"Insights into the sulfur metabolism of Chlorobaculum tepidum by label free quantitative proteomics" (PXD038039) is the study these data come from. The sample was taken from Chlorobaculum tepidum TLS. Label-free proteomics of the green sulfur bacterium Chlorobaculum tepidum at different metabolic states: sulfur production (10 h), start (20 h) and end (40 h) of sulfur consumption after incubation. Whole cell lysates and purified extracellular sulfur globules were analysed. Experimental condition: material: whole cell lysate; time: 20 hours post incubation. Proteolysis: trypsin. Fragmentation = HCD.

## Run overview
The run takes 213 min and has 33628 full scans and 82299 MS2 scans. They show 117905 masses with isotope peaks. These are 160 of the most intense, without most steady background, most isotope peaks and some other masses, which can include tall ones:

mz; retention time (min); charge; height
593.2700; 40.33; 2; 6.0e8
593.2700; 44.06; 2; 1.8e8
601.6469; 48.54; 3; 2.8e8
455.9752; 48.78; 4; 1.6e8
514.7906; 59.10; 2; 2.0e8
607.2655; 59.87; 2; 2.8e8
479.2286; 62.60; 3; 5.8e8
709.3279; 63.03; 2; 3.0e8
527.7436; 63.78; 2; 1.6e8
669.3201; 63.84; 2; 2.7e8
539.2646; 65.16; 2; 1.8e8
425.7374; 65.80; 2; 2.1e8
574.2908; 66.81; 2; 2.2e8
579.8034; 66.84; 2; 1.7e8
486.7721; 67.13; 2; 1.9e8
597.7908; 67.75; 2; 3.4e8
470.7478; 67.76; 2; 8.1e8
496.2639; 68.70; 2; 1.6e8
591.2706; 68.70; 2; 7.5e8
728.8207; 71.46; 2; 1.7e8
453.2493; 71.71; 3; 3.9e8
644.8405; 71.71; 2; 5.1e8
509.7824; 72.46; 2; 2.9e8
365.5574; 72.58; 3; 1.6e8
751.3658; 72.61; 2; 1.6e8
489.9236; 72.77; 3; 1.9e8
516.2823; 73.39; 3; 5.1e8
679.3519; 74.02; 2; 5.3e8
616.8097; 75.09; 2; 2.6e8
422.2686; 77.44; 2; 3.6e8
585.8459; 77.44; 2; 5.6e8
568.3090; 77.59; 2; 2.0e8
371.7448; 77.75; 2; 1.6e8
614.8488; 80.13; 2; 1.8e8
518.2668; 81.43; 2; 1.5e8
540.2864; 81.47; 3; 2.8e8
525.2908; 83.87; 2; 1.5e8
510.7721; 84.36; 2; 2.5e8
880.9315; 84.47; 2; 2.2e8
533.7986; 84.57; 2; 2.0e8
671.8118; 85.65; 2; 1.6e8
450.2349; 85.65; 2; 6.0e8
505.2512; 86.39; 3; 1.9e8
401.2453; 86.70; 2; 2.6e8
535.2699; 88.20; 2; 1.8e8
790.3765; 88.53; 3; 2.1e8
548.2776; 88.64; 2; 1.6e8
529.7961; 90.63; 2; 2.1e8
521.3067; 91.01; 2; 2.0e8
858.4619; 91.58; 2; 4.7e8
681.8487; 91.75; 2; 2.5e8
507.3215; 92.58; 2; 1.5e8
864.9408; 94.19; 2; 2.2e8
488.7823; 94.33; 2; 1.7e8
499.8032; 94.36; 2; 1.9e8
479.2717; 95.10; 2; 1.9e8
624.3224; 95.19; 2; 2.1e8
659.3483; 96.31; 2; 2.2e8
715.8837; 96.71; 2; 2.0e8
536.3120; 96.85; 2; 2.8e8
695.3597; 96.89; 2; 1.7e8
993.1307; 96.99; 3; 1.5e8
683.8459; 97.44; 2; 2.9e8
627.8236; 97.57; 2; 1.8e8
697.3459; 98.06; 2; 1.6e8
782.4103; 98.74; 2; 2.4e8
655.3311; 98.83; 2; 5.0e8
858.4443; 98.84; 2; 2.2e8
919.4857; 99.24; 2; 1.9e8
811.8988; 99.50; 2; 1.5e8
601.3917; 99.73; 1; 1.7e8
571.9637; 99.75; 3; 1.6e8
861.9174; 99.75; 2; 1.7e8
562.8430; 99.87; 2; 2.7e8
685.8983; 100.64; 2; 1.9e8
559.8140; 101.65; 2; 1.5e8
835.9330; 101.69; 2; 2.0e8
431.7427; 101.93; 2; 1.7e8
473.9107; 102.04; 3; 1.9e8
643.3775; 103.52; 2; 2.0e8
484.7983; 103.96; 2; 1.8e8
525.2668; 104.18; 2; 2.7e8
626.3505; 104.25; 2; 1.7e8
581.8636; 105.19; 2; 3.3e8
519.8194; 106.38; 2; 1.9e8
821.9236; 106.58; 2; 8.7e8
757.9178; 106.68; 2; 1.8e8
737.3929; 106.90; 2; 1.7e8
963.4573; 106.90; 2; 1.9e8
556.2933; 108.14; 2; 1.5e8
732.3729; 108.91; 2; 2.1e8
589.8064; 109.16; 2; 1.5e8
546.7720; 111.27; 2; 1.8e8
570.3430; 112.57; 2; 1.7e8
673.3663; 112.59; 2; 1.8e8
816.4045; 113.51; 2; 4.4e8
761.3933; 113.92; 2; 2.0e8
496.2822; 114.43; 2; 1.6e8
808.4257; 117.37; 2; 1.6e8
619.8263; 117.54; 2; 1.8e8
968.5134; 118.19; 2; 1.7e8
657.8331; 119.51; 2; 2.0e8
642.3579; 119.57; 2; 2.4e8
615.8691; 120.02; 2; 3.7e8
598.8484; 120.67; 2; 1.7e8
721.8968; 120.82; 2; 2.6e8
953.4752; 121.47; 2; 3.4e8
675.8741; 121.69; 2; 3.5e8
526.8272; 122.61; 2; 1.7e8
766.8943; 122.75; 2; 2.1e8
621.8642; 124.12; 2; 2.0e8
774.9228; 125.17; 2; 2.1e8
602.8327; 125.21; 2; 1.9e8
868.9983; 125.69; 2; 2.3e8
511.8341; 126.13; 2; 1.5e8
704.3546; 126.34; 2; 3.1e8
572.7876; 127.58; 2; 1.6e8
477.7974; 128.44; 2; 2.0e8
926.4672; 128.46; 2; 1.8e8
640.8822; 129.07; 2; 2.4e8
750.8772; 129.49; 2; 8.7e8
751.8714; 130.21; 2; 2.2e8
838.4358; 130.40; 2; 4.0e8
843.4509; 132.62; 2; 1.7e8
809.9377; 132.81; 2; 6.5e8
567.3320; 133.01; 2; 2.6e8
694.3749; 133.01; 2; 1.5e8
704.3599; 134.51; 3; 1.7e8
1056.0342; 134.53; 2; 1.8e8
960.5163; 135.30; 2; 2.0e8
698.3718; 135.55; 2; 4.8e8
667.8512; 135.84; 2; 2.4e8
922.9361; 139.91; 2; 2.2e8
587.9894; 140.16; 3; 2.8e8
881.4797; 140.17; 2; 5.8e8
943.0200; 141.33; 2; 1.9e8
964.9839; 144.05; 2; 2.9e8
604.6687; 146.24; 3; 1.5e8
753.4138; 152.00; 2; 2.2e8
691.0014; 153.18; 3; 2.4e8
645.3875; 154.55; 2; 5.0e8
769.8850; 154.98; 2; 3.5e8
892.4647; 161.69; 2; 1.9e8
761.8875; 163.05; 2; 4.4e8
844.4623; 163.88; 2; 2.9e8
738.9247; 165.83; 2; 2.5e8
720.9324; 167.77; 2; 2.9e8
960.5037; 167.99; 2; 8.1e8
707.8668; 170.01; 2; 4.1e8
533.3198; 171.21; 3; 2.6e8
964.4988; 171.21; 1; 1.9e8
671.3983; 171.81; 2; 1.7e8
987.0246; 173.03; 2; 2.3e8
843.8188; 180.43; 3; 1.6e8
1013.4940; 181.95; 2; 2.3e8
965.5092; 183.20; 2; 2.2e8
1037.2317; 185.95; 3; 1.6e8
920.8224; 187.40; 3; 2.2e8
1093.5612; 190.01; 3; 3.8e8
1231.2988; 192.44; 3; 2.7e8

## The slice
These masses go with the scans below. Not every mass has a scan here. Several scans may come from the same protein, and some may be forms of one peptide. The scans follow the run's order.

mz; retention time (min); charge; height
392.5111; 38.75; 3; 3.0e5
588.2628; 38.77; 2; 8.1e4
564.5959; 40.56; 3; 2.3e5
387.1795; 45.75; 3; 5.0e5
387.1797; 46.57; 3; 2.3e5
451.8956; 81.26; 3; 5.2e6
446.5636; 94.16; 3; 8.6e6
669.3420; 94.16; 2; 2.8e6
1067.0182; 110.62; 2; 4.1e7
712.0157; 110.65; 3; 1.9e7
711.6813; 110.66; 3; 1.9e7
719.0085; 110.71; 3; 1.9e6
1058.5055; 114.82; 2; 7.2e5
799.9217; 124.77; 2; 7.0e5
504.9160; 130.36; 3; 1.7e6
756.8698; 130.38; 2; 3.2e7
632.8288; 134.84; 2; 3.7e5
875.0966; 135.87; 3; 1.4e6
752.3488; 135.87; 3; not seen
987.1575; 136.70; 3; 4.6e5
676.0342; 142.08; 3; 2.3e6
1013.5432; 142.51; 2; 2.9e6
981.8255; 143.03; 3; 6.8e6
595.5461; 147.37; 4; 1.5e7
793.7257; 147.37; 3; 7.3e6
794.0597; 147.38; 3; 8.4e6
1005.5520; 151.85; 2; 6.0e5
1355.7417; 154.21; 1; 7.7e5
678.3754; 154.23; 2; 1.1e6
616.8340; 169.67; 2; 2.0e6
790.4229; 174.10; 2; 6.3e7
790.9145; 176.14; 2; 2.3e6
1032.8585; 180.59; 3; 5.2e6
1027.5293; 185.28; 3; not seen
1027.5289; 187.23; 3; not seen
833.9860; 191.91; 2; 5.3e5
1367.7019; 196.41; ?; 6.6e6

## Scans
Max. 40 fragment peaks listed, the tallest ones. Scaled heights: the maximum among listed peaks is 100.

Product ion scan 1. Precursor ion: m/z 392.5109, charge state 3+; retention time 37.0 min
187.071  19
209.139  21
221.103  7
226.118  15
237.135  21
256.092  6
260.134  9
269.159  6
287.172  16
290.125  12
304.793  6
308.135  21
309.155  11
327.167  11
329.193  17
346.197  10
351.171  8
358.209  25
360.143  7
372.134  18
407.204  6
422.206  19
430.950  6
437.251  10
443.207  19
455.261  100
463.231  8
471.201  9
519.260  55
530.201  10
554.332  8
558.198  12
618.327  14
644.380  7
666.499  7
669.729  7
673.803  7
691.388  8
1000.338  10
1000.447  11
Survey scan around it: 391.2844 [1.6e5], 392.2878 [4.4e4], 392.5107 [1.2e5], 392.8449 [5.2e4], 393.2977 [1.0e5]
Top hit: DASM(+15.99)HVPAGM(+15.99)K
Estimated confidence: 99%
Close rivals: nothing close
Annotated peaks:
y3 351.17
y4 422.21
y5 519.26
y5^2 260.13
y6 618.33
b2 187.07
b5 558.20
y3-CH4SO 287.17
y4-CH4SO 358.21
y5-CH4SO 455.26
y6-CH4SO 554.33
y7-CH4SO 691.39
y8-NH3^2 443.21
b3-H2O 256.09
a5 530.20
int. PAG 226.12
int. SM(+15.99)H 372.13
int. SM(+15.99)HV 471.20

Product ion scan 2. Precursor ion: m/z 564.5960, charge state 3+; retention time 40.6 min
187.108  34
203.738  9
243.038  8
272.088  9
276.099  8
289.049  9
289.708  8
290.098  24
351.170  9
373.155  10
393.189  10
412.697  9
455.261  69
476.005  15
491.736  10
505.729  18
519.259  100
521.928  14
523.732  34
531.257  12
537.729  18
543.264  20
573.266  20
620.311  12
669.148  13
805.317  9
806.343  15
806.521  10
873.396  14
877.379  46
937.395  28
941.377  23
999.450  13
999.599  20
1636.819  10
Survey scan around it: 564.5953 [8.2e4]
Top hit: SSDVKDASM(+15.99)HVPAGM(+15.99)K
Estimated confidence: 90%
Close rivals: nothing close
Annotated peaks:
y3 351.17
y5 519.26
b3 290.10
b9 937.40
b10^2 537.73
y5-CH4SO 455.26
b3-H2O 272.09
b9-CH4SO 873.40
precursor-CH4SO^3 543.26
int. AGM(+15.99) 276.10
int. PAGM(+15.99) 373.16

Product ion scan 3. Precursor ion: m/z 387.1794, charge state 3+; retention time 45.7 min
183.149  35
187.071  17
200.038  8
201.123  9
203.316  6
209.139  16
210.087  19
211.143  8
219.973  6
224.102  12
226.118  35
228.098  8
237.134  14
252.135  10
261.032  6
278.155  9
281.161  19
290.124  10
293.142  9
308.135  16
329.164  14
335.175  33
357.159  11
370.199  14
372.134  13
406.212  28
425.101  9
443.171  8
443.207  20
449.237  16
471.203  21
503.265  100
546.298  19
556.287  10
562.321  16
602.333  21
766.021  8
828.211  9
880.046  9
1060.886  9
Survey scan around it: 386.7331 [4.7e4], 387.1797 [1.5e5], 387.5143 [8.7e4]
Against scan 1, this peptide measures about 15.99 Da lighter. Shared peaks include that scan's b2. Shifted by that mass, divided by the ion's charge: scan 1's y3 to 335.18, y4 to 406.21, y5 to 503.27, y5^2 to 252.14, y6 to 602.33.
Top hit: DASM(+15.99)HVPAGMK
Estimated confidence: 99%
Close rivals: nothing close
Annotated peaks:
y2 278.16
y3 335.18
y4 406.21
y5 503.27
y5^2 252.14
y6 602.33
y7^2 370.20
b2 187.07
int. PAG 226.12
int. PAGM 357.16
int. SM(+15.99)H 372.13
int. ASM(+15.99)H 443.17
int. SM(+15.99)HV 471.20

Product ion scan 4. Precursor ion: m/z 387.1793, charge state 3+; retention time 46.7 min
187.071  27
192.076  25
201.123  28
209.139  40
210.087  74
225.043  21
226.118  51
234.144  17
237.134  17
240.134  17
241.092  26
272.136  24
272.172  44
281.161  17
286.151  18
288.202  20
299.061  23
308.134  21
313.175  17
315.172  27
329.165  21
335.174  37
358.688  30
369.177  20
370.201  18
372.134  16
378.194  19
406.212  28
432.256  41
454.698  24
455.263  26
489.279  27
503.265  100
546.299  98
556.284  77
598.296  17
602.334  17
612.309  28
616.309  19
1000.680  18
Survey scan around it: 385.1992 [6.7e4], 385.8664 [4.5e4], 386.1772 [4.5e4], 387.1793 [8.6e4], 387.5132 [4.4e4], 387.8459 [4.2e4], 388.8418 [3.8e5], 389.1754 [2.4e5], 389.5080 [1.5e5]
The same precursor as scan 3. The peaks in common include that scan's b2, y3, y4, y5, y6 and y7^2.
Top hit: DASM(+15.99)HVPAGMK
Estimated confidence: 99%
Close rivals: nothing close
Annotated peaks:
y3 335.17
y4 406.21
y5 503.27
y6 602.33
y7^2 370.20
b2 187.07

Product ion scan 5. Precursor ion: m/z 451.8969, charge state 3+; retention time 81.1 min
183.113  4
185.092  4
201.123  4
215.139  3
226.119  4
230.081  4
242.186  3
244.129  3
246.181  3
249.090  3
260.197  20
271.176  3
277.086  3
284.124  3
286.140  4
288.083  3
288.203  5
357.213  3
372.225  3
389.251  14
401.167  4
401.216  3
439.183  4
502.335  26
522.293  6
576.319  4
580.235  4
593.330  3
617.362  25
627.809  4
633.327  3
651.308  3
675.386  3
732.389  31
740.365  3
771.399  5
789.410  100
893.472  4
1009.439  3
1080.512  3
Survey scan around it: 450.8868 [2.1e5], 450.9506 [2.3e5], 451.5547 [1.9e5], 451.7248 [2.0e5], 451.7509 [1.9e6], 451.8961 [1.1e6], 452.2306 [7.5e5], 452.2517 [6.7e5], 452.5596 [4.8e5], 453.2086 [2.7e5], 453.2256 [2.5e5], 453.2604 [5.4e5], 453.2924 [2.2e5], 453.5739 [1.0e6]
Top hit: M(+15.99)EAIDKQFDLK
Estimated confidence: 90%
Close rivals: nothing close
Annotated peaks:
y2 260.20
y4 522.29
y7 893.47
b2 277.09
y2-H2O 242.19
y3-H2O 357.21
y5-NH3 633.33
b3-CH4SO 284.12
a2 249.09
Further peaks fit a co-eluting peptide: LGDDLTIR, charge 2, m/z 451.75; its peaks: b3 286.14, y2 288.20, y3 389.25, b4 401.17, y4 502.34, y5 617.36, y6 732.39, y7 789.41

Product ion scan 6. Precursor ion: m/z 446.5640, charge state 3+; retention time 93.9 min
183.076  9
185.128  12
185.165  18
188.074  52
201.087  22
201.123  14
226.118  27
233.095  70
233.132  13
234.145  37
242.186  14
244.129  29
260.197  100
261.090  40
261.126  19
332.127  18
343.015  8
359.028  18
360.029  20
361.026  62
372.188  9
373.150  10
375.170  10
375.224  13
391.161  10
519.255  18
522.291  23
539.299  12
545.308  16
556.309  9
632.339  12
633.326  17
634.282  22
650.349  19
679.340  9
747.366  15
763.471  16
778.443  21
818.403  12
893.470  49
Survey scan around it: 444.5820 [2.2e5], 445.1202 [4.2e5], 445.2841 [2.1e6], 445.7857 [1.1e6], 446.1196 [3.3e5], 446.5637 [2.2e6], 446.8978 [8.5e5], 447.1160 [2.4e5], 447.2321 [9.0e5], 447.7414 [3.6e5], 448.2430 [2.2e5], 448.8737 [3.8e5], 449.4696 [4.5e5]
Compared with scan 5, this peptide measures about 16.00 Da lighter. Shared peaks include scan 5's y2, y4 and y7. Moved by the same mass: scan 5's b2 to 261.09.
Top hit: MEAIDKQFDLK
Estimated confidence: 99%
Close rivals: nothing close
Annotated peaks:
y2 260.20
y3 375.22
y4 522.29
y5 650.35
y6 778.44
y7 893.47
y9^2 539.30
b2 261.09
b3 332.13
y2-H2O 242.19
y5-H2O 632.34
y5-NH3 633.33
a2 233.10
int. EA-H2O 183.08
int. AI 185.13
int. EA 201.09
int. DK 244.13
int. DKQ 372.19
int. QFD 391.16
int. DKQF 519.26

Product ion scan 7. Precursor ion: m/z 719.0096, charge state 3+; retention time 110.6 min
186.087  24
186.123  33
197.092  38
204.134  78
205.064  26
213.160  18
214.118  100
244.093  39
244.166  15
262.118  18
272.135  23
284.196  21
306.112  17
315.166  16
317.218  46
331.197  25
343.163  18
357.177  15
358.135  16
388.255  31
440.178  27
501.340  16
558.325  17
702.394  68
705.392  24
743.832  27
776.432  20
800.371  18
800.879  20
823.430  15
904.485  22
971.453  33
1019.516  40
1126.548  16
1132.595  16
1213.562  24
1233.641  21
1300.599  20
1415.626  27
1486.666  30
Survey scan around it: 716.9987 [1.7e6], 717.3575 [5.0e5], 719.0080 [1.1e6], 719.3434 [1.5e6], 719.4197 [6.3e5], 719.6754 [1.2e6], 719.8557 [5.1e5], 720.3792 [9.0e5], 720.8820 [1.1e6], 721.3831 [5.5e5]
Top hit: VNAGDVLADSSSTDNGELALGK, carrying a sodium ion in place of a proton (+21.982 Da) at an undetermined site
Estimated confidence: 90%
Close rivals: nothing close
Annotated peaks:
y2 204.13
y3 317.22
y4 388.26
y5 501.34
y8 823.43
y11 1126.55
y12 1213.56
y13 1300.60
y14 1415.63
y15 1486.67
y15^2 743.83
y16^2 800.37
y20^2 971.45
b2 214.12
b2-NH3 197.09
b5-NH3 440.18
a2 186.12
int. NA 186.09
int. VL 213.16
int. AGD 244.09
int. VLA 284.20
int. AGDV 343.16
int. NAGD 358.14
y16^2+i 800.88

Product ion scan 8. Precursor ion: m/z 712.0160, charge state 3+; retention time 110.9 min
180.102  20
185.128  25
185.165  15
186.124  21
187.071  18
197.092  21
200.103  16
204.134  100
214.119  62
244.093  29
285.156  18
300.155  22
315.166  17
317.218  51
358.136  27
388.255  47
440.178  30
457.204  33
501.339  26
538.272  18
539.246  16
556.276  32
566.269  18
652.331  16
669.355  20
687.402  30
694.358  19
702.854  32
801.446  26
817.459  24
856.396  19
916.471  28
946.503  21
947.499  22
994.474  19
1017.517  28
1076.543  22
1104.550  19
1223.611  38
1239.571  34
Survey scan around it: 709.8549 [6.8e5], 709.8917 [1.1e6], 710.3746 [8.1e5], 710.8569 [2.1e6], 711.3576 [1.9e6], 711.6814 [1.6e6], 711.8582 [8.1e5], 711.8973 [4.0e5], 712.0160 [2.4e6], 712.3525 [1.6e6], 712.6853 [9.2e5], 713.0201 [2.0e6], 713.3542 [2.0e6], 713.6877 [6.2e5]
Top hit: VNAGDVLADSSSTDNGELALGK with an M+1 precursor
Estimated confidence: 99%
Close rivals: nothing close
Annotated peaks:
y2 204.13
y3 317.22
y4 388.26
y5 501.34
y7 687.40
y8 801.45
y9 916.47
y10 1017.52
y11 1104.55
b2 214.12
b3 285.16
b5 457.20
b6 556.28
b7 669.36
b2-NH3 197.09
b5-NH3 440.18
b6-NH3 539.25
b7-NH3 652.33
a2 186.12
int. LA 185.13
int. AD 187.07
int. AGD 244.09
int. LAD 300.16
int. NAGD 358.14

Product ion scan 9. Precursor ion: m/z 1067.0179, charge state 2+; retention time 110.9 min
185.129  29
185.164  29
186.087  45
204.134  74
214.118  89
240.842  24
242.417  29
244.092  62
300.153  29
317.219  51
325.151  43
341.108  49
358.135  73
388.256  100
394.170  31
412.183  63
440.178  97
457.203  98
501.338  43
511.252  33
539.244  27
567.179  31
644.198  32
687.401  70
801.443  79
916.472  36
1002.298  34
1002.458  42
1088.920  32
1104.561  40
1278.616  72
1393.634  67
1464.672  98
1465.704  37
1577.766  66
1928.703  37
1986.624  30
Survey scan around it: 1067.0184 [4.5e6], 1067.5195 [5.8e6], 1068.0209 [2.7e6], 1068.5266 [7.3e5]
Compared with scan 7, this peptide measures about 21.99 Da lighter. Recurring here: that scan's b2, y2, y3, y4 and y5. Shifted by that mass: that scan's y8 to 801.44, y11 to 1104.56, y13 to 1278.62, y14 to 1393.63, y15 to 1464.67.
Top hit: VNAGDVLADSSSTDNGELALGK
Estimated confidence: 99%
Close rivals: nothing close
Annotated peaks:
y2 204.13
y3 317.22
y4 388.26
y5 501.34
y7 687.40
y8 801.44
y9 916.47
y11 1104.56
y13 1278.62
y14 1393.63
y15 1464.67
y16 1577.77
b2 214.12
b5 457.20
b4-NH3 325.15
b5-NH3 440.18
b6-NH3 539.24
int. LA 185.13
int. NA 186.09
int. AGD 244.09
int. LAD 300.15
int. NAGD 358.14

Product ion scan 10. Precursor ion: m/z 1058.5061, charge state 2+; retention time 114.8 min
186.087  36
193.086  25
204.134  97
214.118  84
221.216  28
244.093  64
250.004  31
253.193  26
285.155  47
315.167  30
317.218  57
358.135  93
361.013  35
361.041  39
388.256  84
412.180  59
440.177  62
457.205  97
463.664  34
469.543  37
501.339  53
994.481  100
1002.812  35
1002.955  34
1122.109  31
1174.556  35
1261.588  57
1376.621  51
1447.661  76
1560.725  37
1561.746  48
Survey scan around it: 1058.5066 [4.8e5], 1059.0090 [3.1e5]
Compared with scan 9, the neutral mass is about 17.02 Da lighter. Shared peaks include scan 9's b2, b5, y2, y3, y4 and y5. Shifted by that mass: scan 9's y13 to 1261.59, y14 to 1376.62, y15 to 1447.66, y16 to 1560.73.
Top hit: VNAGDVLADSSSTDN(-17.03)GELALGK
Estimated confidence: 65%
Close rivals: nothing close
Annotated peaks:
y2 204.13
y3 317.22
y4 388.26
y5 501.34
y12 1174.56
y13 1261.59
y14 1376.62
y15 1447.66
y16 1560.73
b2 214.12
b3 285.16
b5 457.21
b5-NH3 440.18
int. NA 186.09
int. AGD 244.09
int. NAGD 358.14

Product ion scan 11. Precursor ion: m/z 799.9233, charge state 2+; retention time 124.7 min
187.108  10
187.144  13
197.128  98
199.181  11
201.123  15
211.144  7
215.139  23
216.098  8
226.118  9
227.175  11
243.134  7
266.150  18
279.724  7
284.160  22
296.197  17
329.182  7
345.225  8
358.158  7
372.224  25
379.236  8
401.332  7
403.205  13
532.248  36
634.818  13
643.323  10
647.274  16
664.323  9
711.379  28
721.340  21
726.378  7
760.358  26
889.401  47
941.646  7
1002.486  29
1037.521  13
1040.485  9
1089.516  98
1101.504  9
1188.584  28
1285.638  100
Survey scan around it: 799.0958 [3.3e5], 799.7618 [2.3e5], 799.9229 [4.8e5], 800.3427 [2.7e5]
Top hit: ITVPVSIELDENNR
Estimated confidence: 99%
Close rivals: nothing close
Annotated peaks:
y3 403.21
y4 532.25
y5 647.27
y6 760.36
y7 889.40
y8 1002.49
y9 1089.52
y10 1188.58
y11 1285.64
y11^2 643.32
b2 215.14
b2-H2O 197.13
b3-H2O 296.20
a2 187.14
int. VS 187.11
int. TV 201.12
int. IE 243.13
int. PVS-H2O 266.15
int. PVS 284.16
int. ELD 358.16

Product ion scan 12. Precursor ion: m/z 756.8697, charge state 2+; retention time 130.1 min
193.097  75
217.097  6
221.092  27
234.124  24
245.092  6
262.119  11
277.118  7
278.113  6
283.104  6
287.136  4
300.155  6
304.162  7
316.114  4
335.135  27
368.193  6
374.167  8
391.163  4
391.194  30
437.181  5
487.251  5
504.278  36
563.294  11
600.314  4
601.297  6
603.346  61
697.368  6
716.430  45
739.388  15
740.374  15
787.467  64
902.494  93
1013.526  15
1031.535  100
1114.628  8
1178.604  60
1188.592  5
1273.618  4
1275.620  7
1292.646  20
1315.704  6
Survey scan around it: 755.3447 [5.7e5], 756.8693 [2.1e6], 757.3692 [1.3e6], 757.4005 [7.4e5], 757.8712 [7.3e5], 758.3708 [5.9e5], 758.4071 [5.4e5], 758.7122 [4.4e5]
Top hit: GYNFEDAIVLSER
Estimated confidence: 99%
Close rivals: nothing close
Annotated peaks:
y2 304.16
y3 391.19
y4 504.28
y5 603.35
y6 716.43
y7 787.47
y8 902.49
y9 1031.54
y10 1178.60
y11 1292.65
b2 221.09
b3 335.14
y2-NH3 287.14
y3-NH3 374.17
y4-NH3 487.25
y9-H2O 1013.53
y11-NH3 1275.62
a2 193.10
int. NF-CO 234.12
int. NF 262.12
int. FE 277.12
int. YN 278.11
int. DAI 300.16
int. EDA 316.11
int. NFE 391.16

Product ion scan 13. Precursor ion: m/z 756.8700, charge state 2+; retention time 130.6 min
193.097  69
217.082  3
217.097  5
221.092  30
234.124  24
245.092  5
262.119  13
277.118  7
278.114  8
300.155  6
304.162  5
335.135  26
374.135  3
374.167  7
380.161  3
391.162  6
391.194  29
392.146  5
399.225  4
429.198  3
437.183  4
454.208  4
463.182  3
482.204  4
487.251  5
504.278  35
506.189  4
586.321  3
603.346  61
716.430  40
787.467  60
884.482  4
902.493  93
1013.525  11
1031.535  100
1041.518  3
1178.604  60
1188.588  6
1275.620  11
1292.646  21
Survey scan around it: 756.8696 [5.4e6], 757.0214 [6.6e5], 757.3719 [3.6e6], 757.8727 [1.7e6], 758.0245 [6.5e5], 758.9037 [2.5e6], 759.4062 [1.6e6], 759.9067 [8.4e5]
The same precursor as scan 12. Recurring here: scan 12's y4, y5, y6, y7, y8, y9, y10 and y11.
Top hit: GYNFEDAIVLSER
Estimated confidence: 99%
Close rivals: nothing close
Annotated peaks:
y2 304.16
y3 391.19
y4 504.28
y5 603.35
y6 716.43
y7 787.47
y8 902.49
y9 1031.54
y10 1178.60
y11 1292.65
b2 221.09
b3 335.14
b4 482.20
y3-NH3 374.17
y4-NH3 487.25
y5-NH3 586.32
y8-H2O 884.48
y9-H2O 1013.53
y11-NH3 1275.62
a2 193.10
a4 454.21
int. SE 217.08
int. NF-CO 234.12
int. NF 262.12
int. FE 277.12
int. YN 278.11
int. DAI 300.16
int. FED-H2O 374.14
int. NFE 391.16
int. FED 392.15
int. DAIV 399.23
int. EDAI 429.20
int. FEDA 463.18
int. NFED 506.19

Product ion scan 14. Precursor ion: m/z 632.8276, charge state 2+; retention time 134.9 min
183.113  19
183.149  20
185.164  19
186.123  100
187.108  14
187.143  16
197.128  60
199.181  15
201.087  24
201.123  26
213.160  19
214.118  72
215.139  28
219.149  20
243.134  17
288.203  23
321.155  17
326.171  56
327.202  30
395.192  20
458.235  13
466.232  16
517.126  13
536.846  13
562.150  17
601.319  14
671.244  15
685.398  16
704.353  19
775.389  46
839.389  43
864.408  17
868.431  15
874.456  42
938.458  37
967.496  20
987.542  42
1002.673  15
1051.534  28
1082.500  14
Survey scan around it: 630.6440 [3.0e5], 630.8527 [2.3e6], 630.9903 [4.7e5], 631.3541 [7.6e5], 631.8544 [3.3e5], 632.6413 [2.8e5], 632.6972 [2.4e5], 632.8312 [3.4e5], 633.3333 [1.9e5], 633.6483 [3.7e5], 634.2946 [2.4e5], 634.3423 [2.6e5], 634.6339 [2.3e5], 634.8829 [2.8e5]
Top hit: NVLVAFM(+15.99)PW(+15.99)R
Estimated confidence: 30%
Close rivals: nothing close
Annotated peaks:
y6 839.39
y7 938.46
y8 1051.53
b2 214.12
b3 327.20
y5-CH4SO 704.35
y6-CH4SO 775.39
y7-CH4SO 874.46
y8-CH4SO 987.54
a2 186.12

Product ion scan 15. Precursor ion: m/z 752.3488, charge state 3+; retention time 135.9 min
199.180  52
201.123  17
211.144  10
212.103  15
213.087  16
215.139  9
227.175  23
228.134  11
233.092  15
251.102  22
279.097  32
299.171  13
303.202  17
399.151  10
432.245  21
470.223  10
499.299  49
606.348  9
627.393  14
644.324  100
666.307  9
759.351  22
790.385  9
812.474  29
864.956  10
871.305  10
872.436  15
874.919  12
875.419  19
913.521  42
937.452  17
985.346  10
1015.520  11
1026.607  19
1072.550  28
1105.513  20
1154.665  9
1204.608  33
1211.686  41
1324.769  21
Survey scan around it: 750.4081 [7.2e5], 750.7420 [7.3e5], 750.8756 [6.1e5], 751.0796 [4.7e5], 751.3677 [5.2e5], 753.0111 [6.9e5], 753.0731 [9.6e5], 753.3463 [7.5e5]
Top hit: YDLDPENNTVSLLDPDEGVK and a sodium ion in place of a proton (+21.982 Da), position not fixed by the fragments
Estimated confidence: 40%
Close rivals: nothing close
Annotated peaks:
y3 303.20
y4 432.25
y6 644.32
y7 759.35
y8 872.44
y10 1072.55
y16^2 874.92
b2 279.10
a2 251.10
int. PDEG 399.15
y16^2+i 875.42

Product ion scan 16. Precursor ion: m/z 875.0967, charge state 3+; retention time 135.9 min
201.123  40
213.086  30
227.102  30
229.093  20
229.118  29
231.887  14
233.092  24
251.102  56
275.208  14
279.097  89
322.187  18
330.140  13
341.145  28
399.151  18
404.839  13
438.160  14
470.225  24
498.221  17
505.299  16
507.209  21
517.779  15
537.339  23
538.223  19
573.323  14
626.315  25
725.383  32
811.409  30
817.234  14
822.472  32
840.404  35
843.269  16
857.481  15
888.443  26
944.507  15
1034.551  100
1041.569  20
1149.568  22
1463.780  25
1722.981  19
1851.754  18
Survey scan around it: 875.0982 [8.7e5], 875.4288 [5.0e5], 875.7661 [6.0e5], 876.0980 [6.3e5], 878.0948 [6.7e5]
Top hit: YDLDPENNTVSLLDPDEGVKVYK
Estimated confidence: 90%
Close rivals: nothing close
Annotated peaks:
y4 537.34
y7 822.47
y9 1034.55
y9^2 517.78
y10 1149.57
b2 279.10
b4 507.21
a2 251.10
int. NNT 330.14
int. PEN 341.15
int. PDEG 399.15
int. PDEGV 498.22
int. PDEGVK 626.32

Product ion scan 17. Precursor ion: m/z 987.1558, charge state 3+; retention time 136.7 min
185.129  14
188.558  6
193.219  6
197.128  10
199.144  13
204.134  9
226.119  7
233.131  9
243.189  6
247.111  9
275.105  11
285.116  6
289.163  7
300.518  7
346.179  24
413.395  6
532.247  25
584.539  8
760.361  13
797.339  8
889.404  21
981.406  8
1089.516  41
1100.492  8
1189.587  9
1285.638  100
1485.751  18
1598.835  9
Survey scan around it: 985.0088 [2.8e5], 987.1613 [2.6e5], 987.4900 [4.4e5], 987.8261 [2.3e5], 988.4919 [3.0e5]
Relative to scan 11, the neutral mass is about 1360.61 Da heavier. Shared peaks include scan 11's y4, y6, y7, y9 and y11.
Top hit: VVM(+15.99)LSAEDEENKITVPVSIELDENNR
Estimated confidence: 90%
Close rivals: nothing close
Annotated peaks:
y2 289.16
y4 532.25
y6 760.36
y7 889.40
y9 1089.52
y11 1285.64
y13 1485.75
y14 1598.84
b2 199.14
b3 346.18
int. VP 197.13
int. VM(+15.99) 247.11

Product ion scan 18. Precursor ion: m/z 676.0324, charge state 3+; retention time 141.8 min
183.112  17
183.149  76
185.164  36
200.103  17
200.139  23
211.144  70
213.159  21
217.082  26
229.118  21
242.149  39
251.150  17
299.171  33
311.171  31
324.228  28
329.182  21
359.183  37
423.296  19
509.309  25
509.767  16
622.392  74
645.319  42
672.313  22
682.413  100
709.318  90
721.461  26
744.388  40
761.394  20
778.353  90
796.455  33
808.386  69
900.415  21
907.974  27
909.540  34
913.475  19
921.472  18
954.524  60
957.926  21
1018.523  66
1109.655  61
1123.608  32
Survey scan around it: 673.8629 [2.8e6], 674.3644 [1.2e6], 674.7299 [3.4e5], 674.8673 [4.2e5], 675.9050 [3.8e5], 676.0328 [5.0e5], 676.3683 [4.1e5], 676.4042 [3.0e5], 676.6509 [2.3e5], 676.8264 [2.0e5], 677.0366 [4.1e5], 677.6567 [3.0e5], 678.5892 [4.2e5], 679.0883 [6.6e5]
Top hit: QAVPLLVSEAPIVGTGM(+15.99)EAK
Estimated confidence: 90%
Close rivals: nothing close
Annotated peaks:
y7 709.32
y8 808.39
y9 921.47
y10 1018.52
y10^2 509.77
b2 200.10
b3 299.17
b5 509.31
b6 622.39
b7 721.46
y2-H2O 200.14
y3-H2O 329.18
y7-CH4SO 645.32
y8-CH4SO 744.39
y10-CH4SO 954.52
int. PLL 324.23
int. VPLL 423.30
Further peaks fit a co-eluting peptide: IQSIINPPDLLK, charge 2, m/z 675.90; its peaks: b2 242.15, y6 682.41, y7 796.46, y8 909.54, y10 1109.66

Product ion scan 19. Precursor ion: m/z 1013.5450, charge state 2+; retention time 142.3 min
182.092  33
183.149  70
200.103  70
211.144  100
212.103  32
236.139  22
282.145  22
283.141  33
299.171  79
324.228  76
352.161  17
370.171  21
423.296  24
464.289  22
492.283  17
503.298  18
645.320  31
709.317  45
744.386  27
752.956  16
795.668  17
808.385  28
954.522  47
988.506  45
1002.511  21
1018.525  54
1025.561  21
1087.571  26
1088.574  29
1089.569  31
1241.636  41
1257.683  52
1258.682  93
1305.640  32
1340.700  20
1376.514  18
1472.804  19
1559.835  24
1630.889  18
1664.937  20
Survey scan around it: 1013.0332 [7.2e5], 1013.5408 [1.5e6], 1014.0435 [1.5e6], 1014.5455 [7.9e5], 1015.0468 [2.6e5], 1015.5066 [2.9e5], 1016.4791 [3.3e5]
The same neutral mass as scan 18, in a different charge state. Recurring here: scan 18's b2, b3, y7, y8 and y10.
Top hit: QAVPLLVSEAPIVGTGM(+15.99)EAK
Estimated confidence: 90%
Close rivals: nothing close
Annotated peaks:
y7 709.32
y8 808.39
y10 1018.53
y11 1089.57
y13 1305.64
y16 1630.89
b2 200.10
b3 299.17
y7-CH4SO 645.32
y8-CH4SO 744.39
y10-CH4SO 954.52
y11-CH4SO 1025.56
y13-CH4SO 1241.64
y14-CH4SO 1340.70
b2-H2O 182.09
b3-NH3 282.15
b5-NH3 492.28
int. PLL 324.23
int. VPLL 423.30

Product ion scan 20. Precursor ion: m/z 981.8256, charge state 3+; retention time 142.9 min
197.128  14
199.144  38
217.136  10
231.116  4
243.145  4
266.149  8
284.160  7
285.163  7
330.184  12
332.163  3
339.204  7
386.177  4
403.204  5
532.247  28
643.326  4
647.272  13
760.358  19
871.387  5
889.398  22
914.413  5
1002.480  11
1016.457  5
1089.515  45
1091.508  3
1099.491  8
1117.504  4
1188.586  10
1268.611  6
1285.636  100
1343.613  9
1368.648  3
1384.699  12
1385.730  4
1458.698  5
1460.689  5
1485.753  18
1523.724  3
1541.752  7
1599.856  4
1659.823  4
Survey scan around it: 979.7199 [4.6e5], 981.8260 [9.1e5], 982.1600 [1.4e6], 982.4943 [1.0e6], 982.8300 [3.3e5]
Against scan 17, the neutral mass is about 15.99 Da lighter. Shared peaks include that scan's b2, y4, y6, y7, y9, y11 and y13. Moved by the same mass: scan 17's b3 to 330.18.
Top hit: VVMLSAEDEENKITVPVSIELDENNR
Estimated confidence: 99%
Close rivals: nothing close
Annotated peaks:
y3 403.20
y4 532.25
y5 647.27
y6 760.36
y7 889.40
y8 1002.48
y9 1089.52
y10 1188.59
y11 1285.64
y11^2 643.33
y12 1384.70
y13 1485.75
b2 199.14
b3 330.18
y3-NH3 386.18
y7-H2O 871.39
y11-NH3 1268.61
b14-H2O 1541.75
int. VP 197.13
int. VM 231.12
int. NK 243.15
int. PVS-H2O 266.15
int. PVS 284.16
int. MLS 332.16

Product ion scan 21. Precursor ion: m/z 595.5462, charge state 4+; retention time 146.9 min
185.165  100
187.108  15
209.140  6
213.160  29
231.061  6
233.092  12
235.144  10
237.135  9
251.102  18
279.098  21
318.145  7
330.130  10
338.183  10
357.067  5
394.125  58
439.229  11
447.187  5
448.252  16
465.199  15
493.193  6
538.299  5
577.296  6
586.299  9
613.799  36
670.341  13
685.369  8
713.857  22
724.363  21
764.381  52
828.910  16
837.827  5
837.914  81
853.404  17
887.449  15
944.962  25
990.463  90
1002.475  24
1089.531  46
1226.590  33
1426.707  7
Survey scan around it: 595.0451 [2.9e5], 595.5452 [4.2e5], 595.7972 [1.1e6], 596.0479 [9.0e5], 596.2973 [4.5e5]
Top hit: LVYDDVFTSIHVHEFESSVR
Estimated confidence: 99%
Close rivals: nothing close
Annotated peaks:
y4 448.25
y5 577.30
y6 724.36
y7 853.40
y8 990.46
y9 1089.53
y10 1226.59
y10^2 613.80
y11^2 670.34
y12 1426.71
y12^2 713.86
y13^2 764.38
y14^2 837.91
y15^2 887.45
y16^2 944.96
y17^2 1002.48
b2 213.16
y14-H2O^2 828.91
a2 185.17
int. SV 187.11
int. HV-CO 209.14
int. DD 231.06
int. HV 237.14
int. YD-CO 251.10
int. YD 279.10
int. DDV 330.13
int. SIH 338.18
int. YDD 394.13
int. TSIH 439.23
int. VYDD 493.19

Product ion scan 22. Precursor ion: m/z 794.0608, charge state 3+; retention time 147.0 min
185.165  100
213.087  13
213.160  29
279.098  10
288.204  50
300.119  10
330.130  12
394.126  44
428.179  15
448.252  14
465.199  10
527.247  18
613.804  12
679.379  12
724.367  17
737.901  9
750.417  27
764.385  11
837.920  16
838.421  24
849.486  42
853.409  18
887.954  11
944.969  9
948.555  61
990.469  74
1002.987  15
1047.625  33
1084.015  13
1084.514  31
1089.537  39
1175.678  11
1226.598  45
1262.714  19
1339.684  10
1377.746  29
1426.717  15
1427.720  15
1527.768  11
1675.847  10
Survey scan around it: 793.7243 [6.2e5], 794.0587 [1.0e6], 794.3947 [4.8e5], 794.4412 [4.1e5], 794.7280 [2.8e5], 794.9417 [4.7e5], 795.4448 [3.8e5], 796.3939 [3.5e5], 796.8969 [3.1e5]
Top hit: LVYDDVFTSIHVHEFESSVR with an M+1 precursor
Estimated confidence: 99%
Close rivals: nothing close
Annotated peaks:
y4 448.25
y6 724.37
y7 853.41
y8 990.47
y9 1089.54
y10 1226.60
y10^2 613.80
y11 1339.68
y12 1426.72
y13 1527.77
y13^2 764.39
y14^2 837.92
y16^2 944.97
y18^2 1084.02
b2 213.16
a2 185.17
int. YD 279.10
int. DDV 330.13
int. YDD 394.13
y14^2+i 838.42
y18^2+i 1084.51
y12+i 1427.72

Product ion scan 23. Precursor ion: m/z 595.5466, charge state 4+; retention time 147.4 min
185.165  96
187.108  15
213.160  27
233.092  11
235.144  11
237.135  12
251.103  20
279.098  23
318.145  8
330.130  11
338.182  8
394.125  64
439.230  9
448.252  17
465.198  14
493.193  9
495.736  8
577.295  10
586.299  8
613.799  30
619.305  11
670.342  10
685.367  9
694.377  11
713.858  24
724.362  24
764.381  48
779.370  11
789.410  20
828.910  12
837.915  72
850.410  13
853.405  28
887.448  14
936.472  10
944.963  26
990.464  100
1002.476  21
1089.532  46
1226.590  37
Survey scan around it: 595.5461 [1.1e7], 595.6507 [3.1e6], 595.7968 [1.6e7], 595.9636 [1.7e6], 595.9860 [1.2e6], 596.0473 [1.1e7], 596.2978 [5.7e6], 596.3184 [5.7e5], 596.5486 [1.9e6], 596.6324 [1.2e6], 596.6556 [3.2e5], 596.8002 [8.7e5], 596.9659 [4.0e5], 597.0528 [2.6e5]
Same precursor as scan 21. Recurring here: that scan's y10^2, y11^2, y12^2, y13^2, y14^2, y15^2, y16^2 and y17^2.
Top hit: LVYDDVFTSIHVHEFESSVR
Estimated confidence: 99%
Close rivals: nothing close
Annotated peaks:
y4 448.25
y5 577.30
y6 724.36
y7 853.41
y8 990.46
y8^2 495.74
y9 1089.53
y10 1226.59
y10^2 613.80
y11^2 670.34
y12^2 713.86
y13^2 764.38
y14^2 837.92
y15^2 887.45
y16^2 944.96
y17^2 1002.48
b2 213.16
y14-H2O^2 828.91
a2 185.17
int. SV 187.11
int. HV 237.14
int. YD-CO 251.10
int. YD 279.10
int. DDV 330.13
int. SIH 338.18
int. YDD 394.13
int. TSIH 439.23
int. VYDD 493.19

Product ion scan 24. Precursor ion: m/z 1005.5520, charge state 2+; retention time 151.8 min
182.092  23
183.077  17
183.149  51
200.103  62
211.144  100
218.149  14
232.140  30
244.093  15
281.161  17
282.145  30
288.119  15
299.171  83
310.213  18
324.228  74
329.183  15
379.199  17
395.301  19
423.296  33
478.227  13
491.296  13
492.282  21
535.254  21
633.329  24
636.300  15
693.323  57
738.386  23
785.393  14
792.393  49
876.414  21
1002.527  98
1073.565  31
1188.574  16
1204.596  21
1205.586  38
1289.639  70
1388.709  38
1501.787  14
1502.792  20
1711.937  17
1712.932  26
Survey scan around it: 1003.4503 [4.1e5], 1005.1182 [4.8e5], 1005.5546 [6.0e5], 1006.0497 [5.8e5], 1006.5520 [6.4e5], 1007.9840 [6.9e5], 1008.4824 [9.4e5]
Relative to scan 18, this peptide measures about 15.99 Da lighter. Recurring here: scan 18's b2 and b3. Moved by the same mass: that scan's y7 to 693.32, y8 to 792.39, y10 to 1002.53.
Top hit: QAVPLLVSEAPIVGTGMEAK
Estimated confidence: 99%
Close rivals: nothing close
Annotated peaks:
y2 218.15
y4 478.23
y5 535.25
y6 636.30
y7 693.32
y8 792.39
y10 1002.53
y11 1073.57
y13 1289.64
y14 1388.71
y15 1501.79
y17 1711.94
b2 200.10
b3 299.17
y3-H2O 329.18
b2-H2O 182.09
b2-NH3 183.08
b3-H2O 281.16
b3-NH3 282.15
b4-NH3 379.20
b5-H2O 491.30
b5-NH3 492.28
int. PL-CO 183.15
int. PL 211.14
int. SEA 288.12
int. VPL 310.21
int. PLL 324.23
int. VPLL 423.30
y15+i 1502.79
y17+i 1712.93

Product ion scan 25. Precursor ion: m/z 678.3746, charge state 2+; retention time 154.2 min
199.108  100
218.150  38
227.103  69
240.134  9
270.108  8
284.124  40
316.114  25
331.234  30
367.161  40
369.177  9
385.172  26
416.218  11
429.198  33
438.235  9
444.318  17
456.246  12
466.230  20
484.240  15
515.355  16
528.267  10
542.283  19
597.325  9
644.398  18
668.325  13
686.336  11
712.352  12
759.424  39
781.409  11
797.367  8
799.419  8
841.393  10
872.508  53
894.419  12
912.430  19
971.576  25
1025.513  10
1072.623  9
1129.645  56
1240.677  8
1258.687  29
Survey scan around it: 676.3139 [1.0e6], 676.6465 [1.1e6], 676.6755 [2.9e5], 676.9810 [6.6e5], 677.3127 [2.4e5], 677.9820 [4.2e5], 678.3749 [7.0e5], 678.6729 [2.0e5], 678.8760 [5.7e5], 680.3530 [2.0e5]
Top hit: PEGTVIDEALLAK
Estimated confidence: 99%
Close rivals: nothing close
Annotated peaks:
y2 218.15
y3 331.23
y4 444.32
y5 515.36
y6 644.40
y7 759.42
y8 872.51
y9 971.58
y10 1072.62
y11 1129.65
y12 1258.69
b2 227.10
b3 284.12
b4 385.17
b5 484.24
b6 597.33
b7 712.35
b8 841.39
b9 912.43
b10 1025.51
y12-H2O 1240.68
b4-H2O 367.16
b5-H2O 466.23
b9-H2O 894.42
a2 199.11
a5 456.25
int. DEA 316.11
int. IDEA 429.20

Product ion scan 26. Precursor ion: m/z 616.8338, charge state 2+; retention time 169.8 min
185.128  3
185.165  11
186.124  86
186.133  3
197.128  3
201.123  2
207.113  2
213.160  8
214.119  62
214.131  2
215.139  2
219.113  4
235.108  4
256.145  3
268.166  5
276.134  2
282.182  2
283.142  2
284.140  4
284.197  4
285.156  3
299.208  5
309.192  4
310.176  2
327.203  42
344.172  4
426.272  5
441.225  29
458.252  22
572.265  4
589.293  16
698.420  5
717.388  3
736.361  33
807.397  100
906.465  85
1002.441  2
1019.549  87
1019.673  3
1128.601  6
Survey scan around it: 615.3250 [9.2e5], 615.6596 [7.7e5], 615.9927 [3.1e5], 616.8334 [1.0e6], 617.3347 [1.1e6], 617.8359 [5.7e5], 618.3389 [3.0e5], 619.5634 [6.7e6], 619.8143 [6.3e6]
Top hit: NVLVAFMPWR
Estimated confidence: 99%
Close rivals: nothing close
Annotated peaks:
y3 458.25
y4 589.29
y5 736.36
y6 807.40
y7 906.47
y8 1019.55
b2 214.12
b3 327.20
b4 426.27
y2-NH3 344.17
y3-NH3 441.23
y4-NH3 572.27
b3-H2O 309.19
b3-NH3 310.18
a2 186.12
a3 299.21
int. VL-CO 185.17
int. VL 213.16
int. AF 219.11
int. PW-CO 256.15
int. PW 284.14
int. LVA 284.20

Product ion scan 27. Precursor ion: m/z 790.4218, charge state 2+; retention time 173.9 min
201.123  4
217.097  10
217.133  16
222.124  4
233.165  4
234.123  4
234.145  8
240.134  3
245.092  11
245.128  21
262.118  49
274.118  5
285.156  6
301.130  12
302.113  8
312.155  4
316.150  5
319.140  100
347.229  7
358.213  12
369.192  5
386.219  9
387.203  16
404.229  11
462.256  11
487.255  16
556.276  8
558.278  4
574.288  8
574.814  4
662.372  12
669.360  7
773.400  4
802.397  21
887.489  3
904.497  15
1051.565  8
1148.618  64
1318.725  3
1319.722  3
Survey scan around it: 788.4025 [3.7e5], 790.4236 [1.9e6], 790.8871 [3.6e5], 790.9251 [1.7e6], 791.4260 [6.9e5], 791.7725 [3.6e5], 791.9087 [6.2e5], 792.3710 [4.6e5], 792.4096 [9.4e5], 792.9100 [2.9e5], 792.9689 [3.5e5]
Top hit: FNGLPFLESIDLSK
Estimated confidence: 99%
Close rivals: nothing close
Annotated peaks:
y2 234.15
y3 347.23
y4 462.26
y6 662.37
y8 904.50
y9 1051.57
y10 1148.62
y10^2 574.81
y12 1318.73
b2 262.12
b3 319.14
y7-H2O 773.40
y7-H2O^2 387.20
b2-NH3 245.09
b3-H2O 301.13
b3-NH3 302.11
a2 234.12
int. SI 201.12
int. PF-CO 217.13
int. PF 245.13
int. NGL 285.16
int. SID 316.15
int. LPF 358.21
int. PFLE 487.26
int. PFLES 574.29
y12+i 1319.72

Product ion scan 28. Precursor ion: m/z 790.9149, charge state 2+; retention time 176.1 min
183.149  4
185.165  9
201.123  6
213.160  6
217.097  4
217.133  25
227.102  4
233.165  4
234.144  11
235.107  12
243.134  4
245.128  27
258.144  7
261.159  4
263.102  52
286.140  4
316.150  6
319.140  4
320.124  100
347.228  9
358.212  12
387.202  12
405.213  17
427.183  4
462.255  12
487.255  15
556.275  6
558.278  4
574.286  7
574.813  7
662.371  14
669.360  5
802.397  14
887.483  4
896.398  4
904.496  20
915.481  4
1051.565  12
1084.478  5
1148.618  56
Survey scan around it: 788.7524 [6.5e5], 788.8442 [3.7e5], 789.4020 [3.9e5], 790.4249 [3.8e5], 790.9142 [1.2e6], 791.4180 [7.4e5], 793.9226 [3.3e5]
Relative to scan 27, the neutral mass is about 0.99 Da heavier. The peaks in common include that scan's y2, y3, y4, y6, y8, y9, y10 and y10^2. Moved by the same mass: scan 27's b2 to 263.10, b3 to 320.12.
Top hit: FN(+0.98)GLPFLESIDLSK
Estimated confidence: 98%
Close rivals: nothing close
Annotated peaks:
y2 234.14
y3 347.23
y4 462.26
y6 662.37
y8 904.50
y9 1051.57
y10 1148.62
y10^2 574.81
b2 263.10
b3 320.12
y7-H2O^2 387.20
a2 235.11
int. SI 201.12
int. PF-CO 217.13
int. FL-CO 233.17
int. LE 243.13
int. PF 245.13
int. FL 261.16
int. N(+0.98)GL 286.14
int. SID 316.15
int. LPF 358.21
int. PFLE 487.26
int. PFLES 574.29

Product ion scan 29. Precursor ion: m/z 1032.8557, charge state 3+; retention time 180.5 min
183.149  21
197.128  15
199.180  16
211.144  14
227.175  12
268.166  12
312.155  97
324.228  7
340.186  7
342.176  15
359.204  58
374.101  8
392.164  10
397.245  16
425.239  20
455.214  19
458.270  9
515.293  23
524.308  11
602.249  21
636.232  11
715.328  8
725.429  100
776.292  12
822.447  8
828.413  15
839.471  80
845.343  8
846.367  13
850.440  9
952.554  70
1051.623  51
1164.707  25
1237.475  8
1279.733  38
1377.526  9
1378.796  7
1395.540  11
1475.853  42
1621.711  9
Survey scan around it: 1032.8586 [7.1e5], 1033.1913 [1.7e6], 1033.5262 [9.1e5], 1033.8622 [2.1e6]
Top hit: ILPIEDM(+15.99)PFM(+15.99)EDGTPVDIVLNPLGVPSR
Estimated confidence: 99%
Close rivals: nothing close
Annotated peaks:
y3 359.20
y4 458.27
y5 515.29
y7 725.43
y8 839.47
y9 952.55
y10 1051.62
y11 1164.71
y12 1279.73
y13 1378.80
y14 1475.85
b2 227.18
b3 324.23
b7 828.41
b14 1621.71
y3-NH3 342.18
y8-NH3 822.45
a2 199.18
int. LP-CO 183.15
int. PV 197.13
int. LP 211.14
int. PLG 268.17
int. PVD 312.16
int. PIE 340.19
int. M(+15.99)PF 392.16
int. PVDI 425.24
int. PIED 455.21
int. PVDIV 524.31
int. PIEDM(+15.99) 602.25
int. PFM(+15.99)ED 636.23

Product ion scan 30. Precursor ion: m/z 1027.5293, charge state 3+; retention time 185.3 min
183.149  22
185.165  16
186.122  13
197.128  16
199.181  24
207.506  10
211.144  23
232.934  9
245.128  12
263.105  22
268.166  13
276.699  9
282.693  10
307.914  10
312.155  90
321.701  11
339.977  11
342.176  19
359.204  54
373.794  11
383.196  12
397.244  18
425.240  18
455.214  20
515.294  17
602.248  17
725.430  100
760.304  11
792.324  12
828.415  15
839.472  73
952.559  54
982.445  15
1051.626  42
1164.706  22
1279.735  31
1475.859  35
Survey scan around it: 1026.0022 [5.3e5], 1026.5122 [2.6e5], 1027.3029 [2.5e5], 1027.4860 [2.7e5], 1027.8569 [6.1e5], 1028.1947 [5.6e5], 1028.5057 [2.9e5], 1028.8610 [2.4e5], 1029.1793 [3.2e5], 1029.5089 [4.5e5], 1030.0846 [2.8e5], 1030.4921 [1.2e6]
Relative to scan 29, this peptide measures about 15.98 Da lighter. Recurring here: that scan's y5, y7, y8, y9, y10, y11, y12 and y14.
Top hit: ILPIEDM(+15.99)PFMEDGTPVDIVLNPLGVPSR
Estimated confidence: 85%
Close rivals: nothing close
Annotated peaks:
y3 359.20
y5 515.29
y7 725.43
y8 839.47
y9 952.56
y10 1051.63
y11 1164.71
y12 1279.74
y14 1475.86
b7 828.42
y2-NH3 245.13
y3-NH3 342.18
a2 199.18
int. LP-CO 183.15
int. PV 197.13
int. LP 211.14
int. PLG 268.17
int. PVD 312.16
int. PVDI 425.24
int. PIED 455.21
int. PIEDM(+15.99) 602.25

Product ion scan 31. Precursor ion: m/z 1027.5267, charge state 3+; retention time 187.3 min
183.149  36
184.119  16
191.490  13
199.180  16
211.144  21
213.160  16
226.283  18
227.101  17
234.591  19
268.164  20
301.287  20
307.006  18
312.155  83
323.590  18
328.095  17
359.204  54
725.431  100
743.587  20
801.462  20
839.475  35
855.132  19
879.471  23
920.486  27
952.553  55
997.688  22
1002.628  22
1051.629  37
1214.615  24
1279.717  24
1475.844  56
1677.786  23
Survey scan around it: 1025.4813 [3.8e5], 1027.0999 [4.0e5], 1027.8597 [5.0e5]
The same precursor as scan 30, but 2 min later. Recurring here: that scan's y3, y7, y8, y9, y10 and y14.
Top hit: ILPIEDM(+15.99)PFMEDGTPVDIVLNPLGVPSR
Estimated confidence: 50%
Close rivals: ILPIEDMPFM(+15.99)EDGTPVDIVLNPLGVPSR, probability 40%
Localization is not certain.
Annotated peaks (best match):
y3 359.20
y7 725.43
y8 839.48
y9 952.55
y10 1051.63
y14 1475.84
a2 199.18
int. LP-CO 183.15
int. LP 211.14
int. IV 213.16
int. PLG 268.16
int. PVD 312.16

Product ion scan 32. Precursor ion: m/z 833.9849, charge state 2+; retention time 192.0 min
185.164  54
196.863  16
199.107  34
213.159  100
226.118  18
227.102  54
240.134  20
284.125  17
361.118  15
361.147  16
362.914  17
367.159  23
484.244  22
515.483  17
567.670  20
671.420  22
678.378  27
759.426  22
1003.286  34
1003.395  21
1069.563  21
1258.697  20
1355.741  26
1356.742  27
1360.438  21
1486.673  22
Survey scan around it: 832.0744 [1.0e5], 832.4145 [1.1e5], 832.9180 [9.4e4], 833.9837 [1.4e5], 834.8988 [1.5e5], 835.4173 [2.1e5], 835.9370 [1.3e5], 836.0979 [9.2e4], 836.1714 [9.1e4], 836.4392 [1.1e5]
Top hit: VLVPEGTVIDEALLAK
Estimated confidence: 90%
Close rivals: nothing close
Annotated peaks:
y7 759.43
y12 1258.70
y13 1355.74
y13^2 678.38
b2 213.16
a2 185.16
int. PEG 284.13
int. PEGTV 484.24
y13+i 1356.74

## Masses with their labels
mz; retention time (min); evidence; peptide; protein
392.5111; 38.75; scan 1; DASM(+15.99)HVPAGM(+15.99)K; rpoB
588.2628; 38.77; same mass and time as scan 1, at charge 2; DASM(+15.99)HVPAGM(+15.99)K; rpoB
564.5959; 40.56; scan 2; SSDVKDASM(+15.99)HVPAGM(+15.99)K; rpoB
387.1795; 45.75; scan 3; DASM(+15.99)HVPAGMK; rpoB
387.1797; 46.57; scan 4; DASM(+15.99)HVPAGMK; rpoB
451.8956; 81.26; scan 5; M(+15.99)EAIDKQFDLK; rpoB
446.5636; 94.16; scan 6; MEAIDKQFDLK; rpoB
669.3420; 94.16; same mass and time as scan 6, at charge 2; MEAIDKQFDLK; rpoB
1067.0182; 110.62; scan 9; VNAGDVLADSSSTDNGELALGK; rpoB
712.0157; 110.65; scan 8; VNAGDVLADSSSTDNGELALGK with an M+1 precursor; rpoB
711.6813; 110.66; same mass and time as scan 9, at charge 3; VNAGDVLADSSSTDNGELALGK; rpoB
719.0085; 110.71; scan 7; VNAGDVLADSSSTDNGELALGK with a sodium ion in place of a proton (+21.982 Da) (unlocalised); rpoB
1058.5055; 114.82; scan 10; VNAGDVLADSSSTDN(-17.03)GELALGK (uncertain); rpoB, if the peptide is right
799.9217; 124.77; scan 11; ITVPVSIELDENNR; rpoB
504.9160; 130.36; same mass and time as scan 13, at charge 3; GYNFEDAIVLSER; rpoB
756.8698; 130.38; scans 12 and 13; GYNFEDAIVLSER; rpoB
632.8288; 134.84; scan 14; NVLVAFM(+15.99)PW(+15.99)R (only a guess); rpoB, if the peptide is right
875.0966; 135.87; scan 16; YDLDPENNTVSLLDPDEGVKVYK; rpoB
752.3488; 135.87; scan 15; YDLDPENNTVSLLDPDEGVK with a sodium ion in place of a proton (+21.982 Da); the site is not settled (only a guess); rpoB, if the peptide is right
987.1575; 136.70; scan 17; VVM(+15.99)LSAEDEENKITVPVSIELDENNR; rpoB
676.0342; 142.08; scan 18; QAVPLLVSEAPIVGTGM(+15.99)EAK; rpoB
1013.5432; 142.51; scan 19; QAVPLLVSEAPIVGTGM(+15.99)EAK; rpoB
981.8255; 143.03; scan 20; VVMLSAEDEENKITVPVSIELDENNR; rpoB
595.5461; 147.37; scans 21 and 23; LVYDDVFTSIHVHEFESSVR; rpoB
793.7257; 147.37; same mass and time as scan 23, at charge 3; LVYDDVFTSIHVHEFESSVR; rpoB
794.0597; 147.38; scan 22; LVYDDVFTSIHVHEFESSVR with an M+1 precursor; rpoB
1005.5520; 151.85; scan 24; QAVPLLVSEAPIVGTGMEAK; rpoB
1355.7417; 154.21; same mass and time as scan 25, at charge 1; PEGTVIDEALLAK; rpoB
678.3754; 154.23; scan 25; PEGTVIDEALLAK; rpoB
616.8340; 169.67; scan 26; NVLVAFMPWR; rpoB
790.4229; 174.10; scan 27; FNGLPFLESIDLSK; rpoB
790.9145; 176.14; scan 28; FN(+0.98)GLPFLESIDLSK; rpoB
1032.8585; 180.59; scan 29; ILPIEDM(+15.99)PFM(+15.99)EDGTPVDIVLNPLGVPSR; rpoB
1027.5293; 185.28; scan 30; ILPIEDM(+15.99)PFMEDGTPVDIVLNPLGVPSR; rpoB
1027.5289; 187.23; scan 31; ILPIEDM(+15.99)PFMEDGTPVDIVLNPLGVPSR (site uncertain); rpoB
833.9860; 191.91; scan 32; VLVPEGTVIDEALLAK; rpoB
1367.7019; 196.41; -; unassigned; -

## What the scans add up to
- Scans 1, 2, 3, 4, 5, 6, 7, 8, 9, 11, 12, 13, 16, 17, 18, 19, 20, 21, 22, 23, 24, 25, 26, 27, 28, 29, 30, 31 and 32: 15 peptides of DNA-directed RNA polymerase subunit beta (rpoB, Q8KG15). These scans cover residues 591-616, 676-695, 724-746, 771-835, 904-919, 942-952, 983-1012 and 1092-1119 of its 1303 residues. Scans 10, 14 and 15 may belong here too.